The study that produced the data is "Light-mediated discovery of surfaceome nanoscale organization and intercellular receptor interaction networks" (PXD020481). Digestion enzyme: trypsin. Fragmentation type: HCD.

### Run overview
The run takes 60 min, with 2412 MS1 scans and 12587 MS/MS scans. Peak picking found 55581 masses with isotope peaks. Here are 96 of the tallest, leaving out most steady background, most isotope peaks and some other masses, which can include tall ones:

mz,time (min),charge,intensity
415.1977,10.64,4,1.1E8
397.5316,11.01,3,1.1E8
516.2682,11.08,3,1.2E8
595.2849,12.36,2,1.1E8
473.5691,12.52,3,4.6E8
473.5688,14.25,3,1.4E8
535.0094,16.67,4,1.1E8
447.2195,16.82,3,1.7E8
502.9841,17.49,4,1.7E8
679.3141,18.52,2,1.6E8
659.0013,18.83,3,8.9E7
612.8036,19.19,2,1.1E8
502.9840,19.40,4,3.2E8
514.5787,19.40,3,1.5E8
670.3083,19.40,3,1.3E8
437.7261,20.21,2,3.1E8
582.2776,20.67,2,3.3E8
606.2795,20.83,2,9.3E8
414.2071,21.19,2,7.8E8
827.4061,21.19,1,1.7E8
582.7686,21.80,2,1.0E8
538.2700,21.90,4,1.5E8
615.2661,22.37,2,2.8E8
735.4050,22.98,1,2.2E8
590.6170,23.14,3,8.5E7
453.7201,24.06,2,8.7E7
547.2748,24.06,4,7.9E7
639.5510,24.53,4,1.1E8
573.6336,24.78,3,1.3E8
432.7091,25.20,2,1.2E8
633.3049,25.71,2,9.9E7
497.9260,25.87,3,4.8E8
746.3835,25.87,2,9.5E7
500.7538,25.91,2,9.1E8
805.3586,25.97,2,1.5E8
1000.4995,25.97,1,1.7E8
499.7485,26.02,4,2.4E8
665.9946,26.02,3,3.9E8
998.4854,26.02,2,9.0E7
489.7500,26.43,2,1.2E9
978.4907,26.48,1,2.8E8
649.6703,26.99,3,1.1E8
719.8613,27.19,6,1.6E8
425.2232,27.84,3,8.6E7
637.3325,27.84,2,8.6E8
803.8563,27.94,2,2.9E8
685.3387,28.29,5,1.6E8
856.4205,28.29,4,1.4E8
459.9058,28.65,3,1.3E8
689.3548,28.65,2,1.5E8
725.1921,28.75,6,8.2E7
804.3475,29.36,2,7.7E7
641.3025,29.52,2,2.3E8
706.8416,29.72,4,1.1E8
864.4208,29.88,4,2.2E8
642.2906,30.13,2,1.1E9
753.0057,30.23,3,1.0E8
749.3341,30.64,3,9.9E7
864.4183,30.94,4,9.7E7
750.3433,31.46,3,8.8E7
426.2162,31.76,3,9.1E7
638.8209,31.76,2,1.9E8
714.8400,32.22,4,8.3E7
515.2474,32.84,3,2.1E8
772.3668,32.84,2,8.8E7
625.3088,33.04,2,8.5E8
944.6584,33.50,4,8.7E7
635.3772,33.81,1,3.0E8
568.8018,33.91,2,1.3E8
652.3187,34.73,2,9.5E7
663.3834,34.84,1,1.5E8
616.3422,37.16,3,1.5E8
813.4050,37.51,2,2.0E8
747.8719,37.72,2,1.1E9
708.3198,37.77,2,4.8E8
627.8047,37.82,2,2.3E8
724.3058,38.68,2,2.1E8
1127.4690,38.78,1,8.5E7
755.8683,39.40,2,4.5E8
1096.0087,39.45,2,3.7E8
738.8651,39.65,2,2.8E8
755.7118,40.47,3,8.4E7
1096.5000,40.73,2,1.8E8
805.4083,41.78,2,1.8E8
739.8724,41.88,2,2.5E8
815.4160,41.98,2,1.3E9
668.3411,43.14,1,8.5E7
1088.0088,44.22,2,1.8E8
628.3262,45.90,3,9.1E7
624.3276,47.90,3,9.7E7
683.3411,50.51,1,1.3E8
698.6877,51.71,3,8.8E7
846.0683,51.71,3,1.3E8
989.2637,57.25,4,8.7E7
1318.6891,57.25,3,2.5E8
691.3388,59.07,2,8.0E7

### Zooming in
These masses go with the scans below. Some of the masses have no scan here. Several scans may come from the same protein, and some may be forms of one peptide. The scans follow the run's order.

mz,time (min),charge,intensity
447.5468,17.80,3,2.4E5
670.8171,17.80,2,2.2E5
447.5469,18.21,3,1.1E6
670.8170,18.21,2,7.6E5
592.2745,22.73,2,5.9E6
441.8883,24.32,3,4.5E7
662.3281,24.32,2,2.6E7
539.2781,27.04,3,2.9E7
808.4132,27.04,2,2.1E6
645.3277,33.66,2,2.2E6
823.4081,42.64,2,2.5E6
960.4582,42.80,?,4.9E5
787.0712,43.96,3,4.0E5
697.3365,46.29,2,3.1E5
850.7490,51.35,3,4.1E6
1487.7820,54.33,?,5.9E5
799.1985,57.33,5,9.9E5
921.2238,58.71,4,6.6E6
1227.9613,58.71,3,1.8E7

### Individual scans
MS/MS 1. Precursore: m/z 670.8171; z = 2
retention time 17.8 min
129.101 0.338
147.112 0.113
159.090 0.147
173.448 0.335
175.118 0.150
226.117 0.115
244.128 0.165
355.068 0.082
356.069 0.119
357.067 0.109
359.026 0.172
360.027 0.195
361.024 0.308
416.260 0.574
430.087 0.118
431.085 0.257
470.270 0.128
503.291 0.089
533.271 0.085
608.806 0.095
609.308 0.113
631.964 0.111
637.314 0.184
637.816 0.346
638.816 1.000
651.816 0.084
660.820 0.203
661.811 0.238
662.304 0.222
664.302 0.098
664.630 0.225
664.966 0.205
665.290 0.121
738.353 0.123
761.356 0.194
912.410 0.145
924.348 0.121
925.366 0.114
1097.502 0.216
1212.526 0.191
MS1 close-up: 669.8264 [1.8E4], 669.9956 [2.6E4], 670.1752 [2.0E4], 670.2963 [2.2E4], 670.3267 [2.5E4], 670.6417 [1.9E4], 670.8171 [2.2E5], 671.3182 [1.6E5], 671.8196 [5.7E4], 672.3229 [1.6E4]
Call: KDSGFQM[Oxidation]N[Deamidated]QLR
Assignment confidence: highly likely, 85%
Lower-ranked matches: KDSGFQ[Deamidated]M[Oxidation]NQLR - less likely, 5%
Protein: Serotransferrin (TF, P02787)
Fragment matches, assuming the first:
  175.118 y1
  226.117 b2-H2O
  244.128 b2
  416.260 y3
  638.816 parent-CH4SO++
  661.811 parent-H2O++
  662.304 parent-NH3++
  925.366 b8
  1097.502 y9
  1212.526 y10

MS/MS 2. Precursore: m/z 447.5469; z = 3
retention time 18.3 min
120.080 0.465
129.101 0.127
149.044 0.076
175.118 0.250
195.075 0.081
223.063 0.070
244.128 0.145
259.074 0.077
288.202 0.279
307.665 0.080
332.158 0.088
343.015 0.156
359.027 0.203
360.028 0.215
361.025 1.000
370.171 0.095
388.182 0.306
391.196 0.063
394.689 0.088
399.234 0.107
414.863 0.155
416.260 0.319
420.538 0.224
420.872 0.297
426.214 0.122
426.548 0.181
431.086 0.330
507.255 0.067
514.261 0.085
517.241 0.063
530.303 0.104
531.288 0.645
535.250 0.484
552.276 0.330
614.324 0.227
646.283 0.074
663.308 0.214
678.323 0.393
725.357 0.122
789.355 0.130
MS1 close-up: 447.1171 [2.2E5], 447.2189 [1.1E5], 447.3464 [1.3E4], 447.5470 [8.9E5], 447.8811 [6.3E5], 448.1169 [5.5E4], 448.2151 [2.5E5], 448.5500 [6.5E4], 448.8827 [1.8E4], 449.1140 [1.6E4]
The same neutral mass as scan 1, in a different charge state and at about the same time. The peaks in common include scan 1's b2, y1 and y3.
Call: KDSGFQM[Oxidation]N[Deamidated]QLR
Assignment confidence: almost certain, 98%
Lower-ranked matches: -
Protein: Serotransferrin (TF, P02787)
Fragment matches:
  120.080 Imm-F
  175.118 y1
  244.128 b2
  288.202 y2
  332.158 b6++
  370.171 b4-H2O
  388.182 b4
  399.234 y3-NH3
  416.260 y3
  426.214 parent-CH4SO+++
  426.548 parent-CH4SO+++ isotope
  507.255 a5
  514.261 y4-NH3
  517.241 b5-H2O
  531.288 y4
  535.250 b5
  614.324 y5-CH4SO
  646.283 b6-NH3
  663.308 b6
  678.323 y5
  789.355 y6-NH3

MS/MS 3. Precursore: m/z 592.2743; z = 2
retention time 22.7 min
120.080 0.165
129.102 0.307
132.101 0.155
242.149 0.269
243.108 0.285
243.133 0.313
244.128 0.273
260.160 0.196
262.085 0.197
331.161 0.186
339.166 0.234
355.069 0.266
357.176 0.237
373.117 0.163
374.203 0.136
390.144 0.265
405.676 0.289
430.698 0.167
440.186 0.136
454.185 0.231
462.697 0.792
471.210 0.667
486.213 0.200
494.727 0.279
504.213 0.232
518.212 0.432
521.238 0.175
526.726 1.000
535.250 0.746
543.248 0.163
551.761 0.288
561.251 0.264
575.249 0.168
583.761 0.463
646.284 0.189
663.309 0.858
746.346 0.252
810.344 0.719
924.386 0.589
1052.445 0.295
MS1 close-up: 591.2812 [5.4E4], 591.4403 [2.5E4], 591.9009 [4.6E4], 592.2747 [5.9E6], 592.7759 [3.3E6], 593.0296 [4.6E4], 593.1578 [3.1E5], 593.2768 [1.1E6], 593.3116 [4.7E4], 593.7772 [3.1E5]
Relative to scan 2, this peptide measures about 157.08 Da lighter. The peaks in common include scan 2's b2, b5 and b6. Shifted by that mass: that scan's y4 to 374.203 (y3 here), y5 to 521.238 (y4 here).
Call: KDSGFQM[Oxidation]NQL
Assignment confidence: almost certain, 99%
Lower-ranked matches: -
Protein: Serotransferrin (TF, P02787)
Fragment matches:
  120.080 Imm-F
  132.101 y1
  242.149 y2-H2O
  243.108 internal-NQ
  243.133 y2-NH3
  244.128 b2
  260.160 y2
  262.085 internal-M[Oxidation]N
  331.161 b3
  357.176 y3-NH3
  374.203 y3
  390.144 internal-QM[Oxidation]N
  405.676 b7++
  454.185 b8-NH3++
  462.697 b8++
  504.213 y4-NH3
  518.212 b9-NH3++
  521.238 y4
  526.726 b9++
  535.250 b5
  583.761 parent-NH3++
  646.284 b6-NH3
  663.309 b6
  746.346 b7-CH4SO
  810.344 b7
  924.386 b8
  1052.445 b9

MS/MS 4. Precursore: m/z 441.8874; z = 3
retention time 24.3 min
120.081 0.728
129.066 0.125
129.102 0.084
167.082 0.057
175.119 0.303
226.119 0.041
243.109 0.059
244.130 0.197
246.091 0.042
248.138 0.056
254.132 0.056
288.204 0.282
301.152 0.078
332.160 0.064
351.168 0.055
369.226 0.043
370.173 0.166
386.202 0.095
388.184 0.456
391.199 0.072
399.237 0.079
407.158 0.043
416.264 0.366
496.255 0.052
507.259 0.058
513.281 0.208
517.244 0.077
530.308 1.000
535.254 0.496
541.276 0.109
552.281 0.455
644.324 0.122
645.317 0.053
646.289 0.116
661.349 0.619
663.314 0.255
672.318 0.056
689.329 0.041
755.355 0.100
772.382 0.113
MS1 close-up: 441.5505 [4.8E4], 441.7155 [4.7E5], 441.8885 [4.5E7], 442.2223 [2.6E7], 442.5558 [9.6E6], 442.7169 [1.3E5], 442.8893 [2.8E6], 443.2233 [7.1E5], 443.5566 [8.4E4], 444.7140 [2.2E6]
Relative to scan 2, this peptide measures about 16.98 Da lighter. Shared peaks include that scan's b2, b4, b5, b6, b6++, y1, y2 and y3. Moved by the same mass: that scan's y5 to 661.349.
Call: KDSGFQMNQLR
Assignment confidence: almost certain, 99%
Lower-ranked matches: -
Protein: Serotransferrin (TF, P02787)
Fragment matches:
  120.081 Imm-F
  175.119 y1
  226.119 b2-H2O
  243.109 internal-NQ
  244.130 b2
  246.091 internal-MN
  288.204 y2
  332.160 b6++
  370.173 b4-H2O
  388.184 b4
  399.237 y3-NH3
  407.158 internal-DSGF
  416.264 y3
  507.259 a5
  513.281 y4-NH3
  517.244 b5-H2O
  530.308 y4
  535.254 b5
  644.324 y5-NH3
  646.289 b6-NH3
  661.349 y5
  663.314 b6
  772.382 y6-NH3

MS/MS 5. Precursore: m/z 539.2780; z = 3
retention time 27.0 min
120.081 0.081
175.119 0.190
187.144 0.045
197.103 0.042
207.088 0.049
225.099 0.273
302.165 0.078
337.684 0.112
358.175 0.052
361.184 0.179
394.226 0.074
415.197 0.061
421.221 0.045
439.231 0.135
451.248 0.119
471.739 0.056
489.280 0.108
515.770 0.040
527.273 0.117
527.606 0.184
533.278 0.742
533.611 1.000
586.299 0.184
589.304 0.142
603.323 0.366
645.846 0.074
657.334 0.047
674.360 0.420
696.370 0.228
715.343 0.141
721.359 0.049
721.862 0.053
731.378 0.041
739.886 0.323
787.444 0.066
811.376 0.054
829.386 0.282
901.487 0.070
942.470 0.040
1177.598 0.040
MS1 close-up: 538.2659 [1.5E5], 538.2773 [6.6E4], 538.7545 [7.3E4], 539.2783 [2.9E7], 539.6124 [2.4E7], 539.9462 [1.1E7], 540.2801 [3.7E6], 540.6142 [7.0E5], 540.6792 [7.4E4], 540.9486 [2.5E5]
Call: HSTIFENLANKADR
Assignment confidence: almost certain, 99%
Lower-ranked matches: -
Protein: Serotransferrin (TF, P02787)
Fragment matches:
  120.081 Imm-F
  175.119 y1
  197.103 a2
  207.088 b2-H2O
  225.099 b2
  302.165 y5++
  337.684 y6++
  358.175 b6++
  361.184 y3
  394.226 y7++
  415.197 b7++
  421.221 b4-H2O
  439.231 b4
  451.248 y8++
  471.739 b8++
  489.280 y4
  515.770 y9++
  533.278 parent-H2O+++
  533.611 parent-H2O+++ isotope
  586.299 b5
  589.304 y10++
  603.323 y5
  645.846 y11++
  657.334 y6-NH3
  674.360 y6
  696.370 y12++
  715.343 b6
  721.359 b13++
  721.862 b13++ isotope
  731.378 y13-NH3++
  739.886 y13++
  787.444 y7
  811.376 b7-H2O
  829.386 b7
  901.487 y8
  942.470 b8
  1177.598 y10

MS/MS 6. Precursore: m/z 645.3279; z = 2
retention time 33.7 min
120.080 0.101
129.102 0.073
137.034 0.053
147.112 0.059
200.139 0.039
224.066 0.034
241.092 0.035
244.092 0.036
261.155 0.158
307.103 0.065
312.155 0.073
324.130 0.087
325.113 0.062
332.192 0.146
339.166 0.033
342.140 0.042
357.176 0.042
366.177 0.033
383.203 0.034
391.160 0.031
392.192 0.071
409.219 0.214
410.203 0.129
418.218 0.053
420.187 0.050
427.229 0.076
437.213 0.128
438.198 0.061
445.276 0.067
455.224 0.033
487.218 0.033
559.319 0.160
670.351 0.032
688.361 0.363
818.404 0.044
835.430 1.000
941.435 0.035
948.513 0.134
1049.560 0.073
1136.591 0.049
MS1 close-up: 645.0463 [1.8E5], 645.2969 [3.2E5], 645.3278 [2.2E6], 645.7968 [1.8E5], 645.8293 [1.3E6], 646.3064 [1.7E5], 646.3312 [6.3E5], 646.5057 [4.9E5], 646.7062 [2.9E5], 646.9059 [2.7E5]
Call: H[Oxidation]STIFENLANK
Assignment confidence: highly likely, 90%
Lower-ranked matches: -
Protein: Serotransferrin (TF, P02787)
Fragment matches:
  120.080 Imm-F
  129.102 y1-H2O
  147.112 y1
  241.092 b2
  244.092 internal-EN
  261.155 y2
  324.130 b3-H2O
  332.192 y3
  339.166 internal-ENL-H2O
  342.140 b3
  357.176 internal-ENL
  391.160 internal-FEN
  418.218 y7++
  427.229 a4
  437.213 b4-H2O
  445.276 y4
  455.224 b4
  559.319 y5
  670.351 y6-H2O
  688.361 y6
  818.404 y7-NH3
  835.430 y7
  941.435 b8-NH3
  948.513 y8
  1049.560 y9
  1136.591 y10

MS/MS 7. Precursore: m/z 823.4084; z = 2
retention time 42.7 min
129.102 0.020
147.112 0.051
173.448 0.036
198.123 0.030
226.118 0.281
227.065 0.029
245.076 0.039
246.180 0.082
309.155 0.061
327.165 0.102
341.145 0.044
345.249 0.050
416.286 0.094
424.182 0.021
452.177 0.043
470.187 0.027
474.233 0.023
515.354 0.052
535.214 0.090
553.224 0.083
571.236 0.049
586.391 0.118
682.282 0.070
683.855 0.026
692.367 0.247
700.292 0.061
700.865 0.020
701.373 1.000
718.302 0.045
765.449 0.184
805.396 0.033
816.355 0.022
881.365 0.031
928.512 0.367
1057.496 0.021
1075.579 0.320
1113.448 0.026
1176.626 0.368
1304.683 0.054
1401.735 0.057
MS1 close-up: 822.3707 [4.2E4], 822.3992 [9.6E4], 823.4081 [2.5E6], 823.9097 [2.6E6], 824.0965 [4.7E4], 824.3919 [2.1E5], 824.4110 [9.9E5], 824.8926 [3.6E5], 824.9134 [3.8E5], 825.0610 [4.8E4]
Call: unknown

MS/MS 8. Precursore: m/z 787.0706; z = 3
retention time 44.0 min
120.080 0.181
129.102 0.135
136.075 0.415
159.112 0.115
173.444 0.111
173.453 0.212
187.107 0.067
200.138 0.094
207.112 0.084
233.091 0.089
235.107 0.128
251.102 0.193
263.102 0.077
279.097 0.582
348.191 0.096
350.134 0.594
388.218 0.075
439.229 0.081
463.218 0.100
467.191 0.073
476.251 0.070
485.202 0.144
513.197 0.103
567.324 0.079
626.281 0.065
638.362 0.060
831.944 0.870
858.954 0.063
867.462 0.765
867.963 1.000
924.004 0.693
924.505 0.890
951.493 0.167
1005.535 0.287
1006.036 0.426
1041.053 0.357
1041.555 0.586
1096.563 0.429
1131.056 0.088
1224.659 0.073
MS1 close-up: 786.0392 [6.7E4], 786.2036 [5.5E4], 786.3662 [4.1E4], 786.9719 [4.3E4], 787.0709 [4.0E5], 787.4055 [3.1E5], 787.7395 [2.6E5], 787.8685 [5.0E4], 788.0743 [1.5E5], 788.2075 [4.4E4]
Call: YDAYLAPNNLKPVVAEFYGSK
Assignment confidence: highly likely, 90%
Lower-ranked matches: -
Protein: Serotransferrin (TF, P02787)
Fragment matches:
  120.080 Imm-F
  129.102 y1-H2O
  136.075 Imm-Y
  207.112 internal-AY-CO
  235.107 internal-AY
  251.102 a2
  279.097 b2
  348.191 internal-AYL
  350.134 b3
  439.229 internal-PNNL
  463.218 internal-DAYL
  485.202 a4
  513.197 b4
  567.324 internal-PNNLK
  626.281 b5
  831.944 y15++
  858.954 y16-NH3++
  867.462 y16++
  867.963 y16++ isotope
  924.004 y17++
  924.505 y17++ isotope
  1005.535 y18++
  1006.036 y18++ isotope
  1041.053 y19++
  1041.555 y19++ isotope
  1096.563 y10
  1224.659 y11

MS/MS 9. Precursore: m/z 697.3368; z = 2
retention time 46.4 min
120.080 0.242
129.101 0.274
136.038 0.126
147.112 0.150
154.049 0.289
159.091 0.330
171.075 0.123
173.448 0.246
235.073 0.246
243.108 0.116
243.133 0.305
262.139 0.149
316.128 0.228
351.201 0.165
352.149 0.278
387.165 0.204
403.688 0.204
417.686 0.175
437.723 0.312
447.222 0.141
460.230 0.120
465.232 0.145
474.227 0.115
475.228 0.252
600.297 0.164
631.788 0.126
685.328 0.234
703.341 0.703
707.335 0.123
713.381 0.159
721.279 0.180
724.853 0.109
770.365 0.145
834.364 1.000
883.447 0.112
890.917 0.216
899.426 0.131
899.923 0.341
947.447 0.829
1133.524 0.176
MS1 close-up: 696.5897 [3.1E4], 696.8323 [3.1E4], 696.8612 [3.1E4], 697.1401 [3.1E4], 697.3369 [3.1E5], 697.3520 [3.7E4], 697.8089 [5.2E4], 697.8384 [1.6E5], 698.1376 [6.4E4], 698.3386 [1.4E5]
Call: SM[Oxidation]GGKEDLIWEL
Assignment confidence: almost certain, 99%
Lower-ranked matches: -
Protein: Serotransferrin (TF, P02787)
Fragment matches:
  159.091 Imm-W
  171.075 b2-CH4SO
  235.073 b2
  243.133 y2-H2O
  417.686 b8++
  447.222 y3
  474.227 b9++
  631.788 b11++
  721.279 b7
  770.365 b8-CH4SO
  834.364 b8
  883.447 b9-CH4SO
  947.447 b9
  1133.524 b10

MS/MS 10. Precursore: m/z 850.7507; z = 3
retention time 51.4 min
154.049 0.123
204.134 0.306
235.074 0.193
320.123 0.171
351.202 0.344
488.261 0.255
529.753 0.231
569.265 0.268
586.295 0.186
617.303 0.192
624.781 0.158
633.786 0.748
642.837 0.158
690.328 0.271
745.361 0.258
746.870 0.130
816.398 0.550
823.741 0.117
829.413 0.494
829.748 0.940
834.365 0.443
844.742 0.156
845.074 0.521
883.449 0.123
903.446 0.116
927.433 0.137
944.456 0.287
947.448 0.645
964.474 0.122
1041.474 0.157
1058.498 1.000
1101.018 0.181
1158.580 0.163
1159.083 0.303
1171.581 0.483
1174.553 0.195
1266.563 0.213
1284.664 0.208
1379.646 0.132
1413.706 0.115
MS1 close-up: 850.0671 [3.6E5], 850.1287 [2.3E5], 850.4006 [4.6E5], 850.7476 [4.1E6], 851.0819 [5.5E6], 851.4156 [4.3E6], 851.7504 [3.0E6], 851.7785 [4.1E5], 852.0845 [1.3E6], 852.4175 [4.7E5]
Against scan 9, the neutral mass is about 1156.57 Da heavier. The peaks in common include scan 9's b2, b8 and b9.
Call: SM[Oxidation]GGKEDLIW[Trp->Kynurenin]ELLNQAQEHFGK
Assignment confidence: highly likely, 90%
Lower-ranked matches: -
Protein: Serotransferrin (TF, P02787)
Fragment matches:
  204.134 y2
  235.074 b2
  320.123 internal-W[Trp->Kynurenin]E
  351.202 y3
  488.261 y4
  529.753 y9++
  569.265 b10++
  586.295 y10++
  617.303 y5
  624.781 b11-H2O++
  633.786 b11++
  642.837 y11++
  690.328 b12++
  745.361 y6
  746.870 b13++
  816.398 y7
  829.413 parent-CH4SO+++
  829.748 parent-CH4SO+++ isotope
  834.365 b8
  844.742 parent-H2O+++
  845.074 parent-NH3+++
  883.449 b9-CH4SO
  903.446 b16++
  927.433 y8-NH3
  944.456 y8
  947.448 b9
  964.474 y16-NH3++
  1041.474 y9-NH3
  1058.498 y9
  1158.580 y20++
  1159.083 y20++ isotope
  1171.581 y10
  1266.563 b11
  1284.664 y11
  1379.646 b12
  1413.706 y12

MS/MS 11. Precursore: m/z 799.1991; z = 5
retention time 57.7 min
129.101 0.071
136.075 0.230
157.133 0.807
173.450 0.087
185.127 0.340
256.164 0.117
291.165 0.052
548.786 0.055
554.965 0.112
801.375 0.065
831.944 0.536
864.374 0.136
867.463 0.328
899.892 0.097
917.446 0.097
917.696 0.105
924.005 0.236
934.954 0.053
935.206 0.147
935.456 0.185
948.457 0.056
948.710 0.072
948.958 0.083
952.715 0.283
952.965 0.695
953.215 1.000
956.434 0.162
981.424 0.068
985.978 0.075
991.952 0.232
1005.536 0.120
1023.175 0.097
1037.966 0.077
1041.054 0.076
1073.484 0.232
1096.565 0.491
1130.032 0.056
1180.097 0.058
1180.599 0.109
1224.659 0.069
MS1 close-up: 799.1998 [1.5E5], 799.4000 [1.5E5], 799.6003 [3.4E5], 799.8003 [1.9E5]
Call: AIAANEADAVTLDAGLVYDAYLAPNNLKPVVAEFYGSK plus a calcium ion in place of two protons (+37.947 Da), site not determined
Assignment confidence: about even, 40%
Lower-ranked matches: something unlisted - about even, 60%
Protein: Serotransferrin (TF, P02787), if the peptide is right
Fragment matches:
  129.101 y1-H2O
  136.075 Imm-Y
  157.133 a2
  185.127 b2
  256.164 b3
  291.165 y3
  548.786 y10++
  554.965 y15+++
  801.375 y7
  831.944 y15++
  867.463 y16++
  924.005 y17++
  1005.536 y18++
  1041.054 y19++
  1096.565 y10
  1180.097 y21++
  1180.599 y21++ isotope
  1224.659 y11

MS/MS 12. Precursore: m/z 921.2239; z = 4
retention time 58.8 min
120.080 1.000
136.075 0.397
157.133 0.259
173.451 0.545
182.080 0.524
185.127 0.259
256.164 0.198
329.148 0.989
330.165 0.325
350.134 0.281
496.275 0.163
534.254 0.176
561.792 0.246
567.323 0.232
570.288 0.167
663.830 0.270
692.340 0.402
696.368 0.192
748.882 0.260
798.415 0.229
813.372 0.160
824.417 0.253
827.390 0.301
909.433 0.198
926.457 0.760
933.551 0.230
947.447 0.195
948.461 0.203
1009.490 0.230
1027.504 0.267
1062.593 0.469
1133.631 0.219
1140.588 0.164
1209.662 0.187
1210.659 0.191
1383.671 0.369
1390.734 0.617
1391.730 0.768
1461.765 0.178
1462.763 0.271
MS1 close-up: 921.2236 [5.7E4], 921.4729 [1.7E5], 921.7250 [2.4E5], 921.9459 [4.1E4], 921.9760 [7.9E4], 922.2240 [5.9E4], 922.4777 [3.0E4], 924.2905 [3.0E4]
Call: AIAANEADAVTLDAGLVYDAYLAPNNLKPVVAEFY
Assignment confidence: highly likely, 90%
Lower-ranked matches: -
Protein: Serotransferrin (TF, P02787)
Fragment matches:
  120.080 Imm-F
  136.075 Imm-Y
  157.133 a2
  182.080 y1
  185.127 b2
  256.164 b3
  329.148 y2
  330.165 internal-TLD
  350.134 internal-YDA
  496.275 internal-PVVAE
  567.323 internal-PNNLK
  570.288 b6
  824.417 y7
  827.390 b9
  909.433 b10-NH3
  926.457 b10
  1009.490 b11-H2O
  1027.504 b11
  1140.588 b12
  1383.671 b15
  1390.734 y12
  1391.730 y12 isotope
  1461.765 y13
  1462.763 y13 isotope

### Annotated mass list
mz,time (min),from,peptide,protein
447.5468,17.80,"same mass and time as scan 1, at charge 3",KDSGFQM[Oxidation]N[Deamidated]QLR (site uncertain),TF
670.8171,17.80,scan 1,KDSGFQM[Oxidation]N[Deamidated]QLR (site uncertain),TF
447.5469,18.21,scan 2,KDSGFQM[Oxidation]N[Deamidated]QLR,TF
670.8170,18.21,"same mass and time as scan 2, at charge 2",KDSGFQM[Oxidation]N[Deamidated]QLR,TF
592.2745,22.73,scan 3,KDSGFQM[Oxidation]NQL,TF
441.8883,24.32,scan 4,KDSGFQMNQLR,TF
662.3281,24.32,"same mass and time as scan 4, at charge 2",KDSGFQMNQLR,TF
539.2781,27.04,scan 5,HSTIFENLANKADR,TF
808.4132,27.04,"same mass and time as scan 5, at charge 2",HSTIFENLANKADR,TF
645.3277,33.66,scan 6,H[Oxidation]STIFENLANK,TF
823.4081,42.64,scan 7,no label,-
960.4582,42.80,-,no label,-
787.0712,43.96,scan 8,YDAYLAPNNLKPVVAEFYGSK,TF
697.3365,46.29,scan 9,SM[Oxidation]GGKEDLIWEL,TF
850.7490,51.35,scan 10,SM[Oxidation]GGKEDLIW[Trp->Kynurenin]ELLNQAQEHFGK,TF
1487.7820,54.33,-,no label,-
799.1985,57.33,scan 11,"AIAANEADAVTLDAGLVYDAYLAPNNLKPVVAEFYGSK, carrying a calcium ion in place of two protons (+37.947 Da) at an undetermined site (only a guess)","TF, if the peptide is right"
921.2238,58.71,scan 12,AIAANEADAVTLDAGLVYDAYLAPNNLKPVVAEFY,TF
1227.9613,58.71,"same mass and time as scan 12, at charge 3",AIAANEADAVTLDAGLVYDAYLAPNNLKPVVAEFY,TF

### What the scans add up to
- Scans 1, 2, 3, 4, 5, 6, 8, 9, 10 and 12: 8 peptides of Serotransferrin (TF, P02787). These scans cover residues 70-107, 122-132, 226-239 and 274-295 of its 698 residues. Scan 11 may belong here too.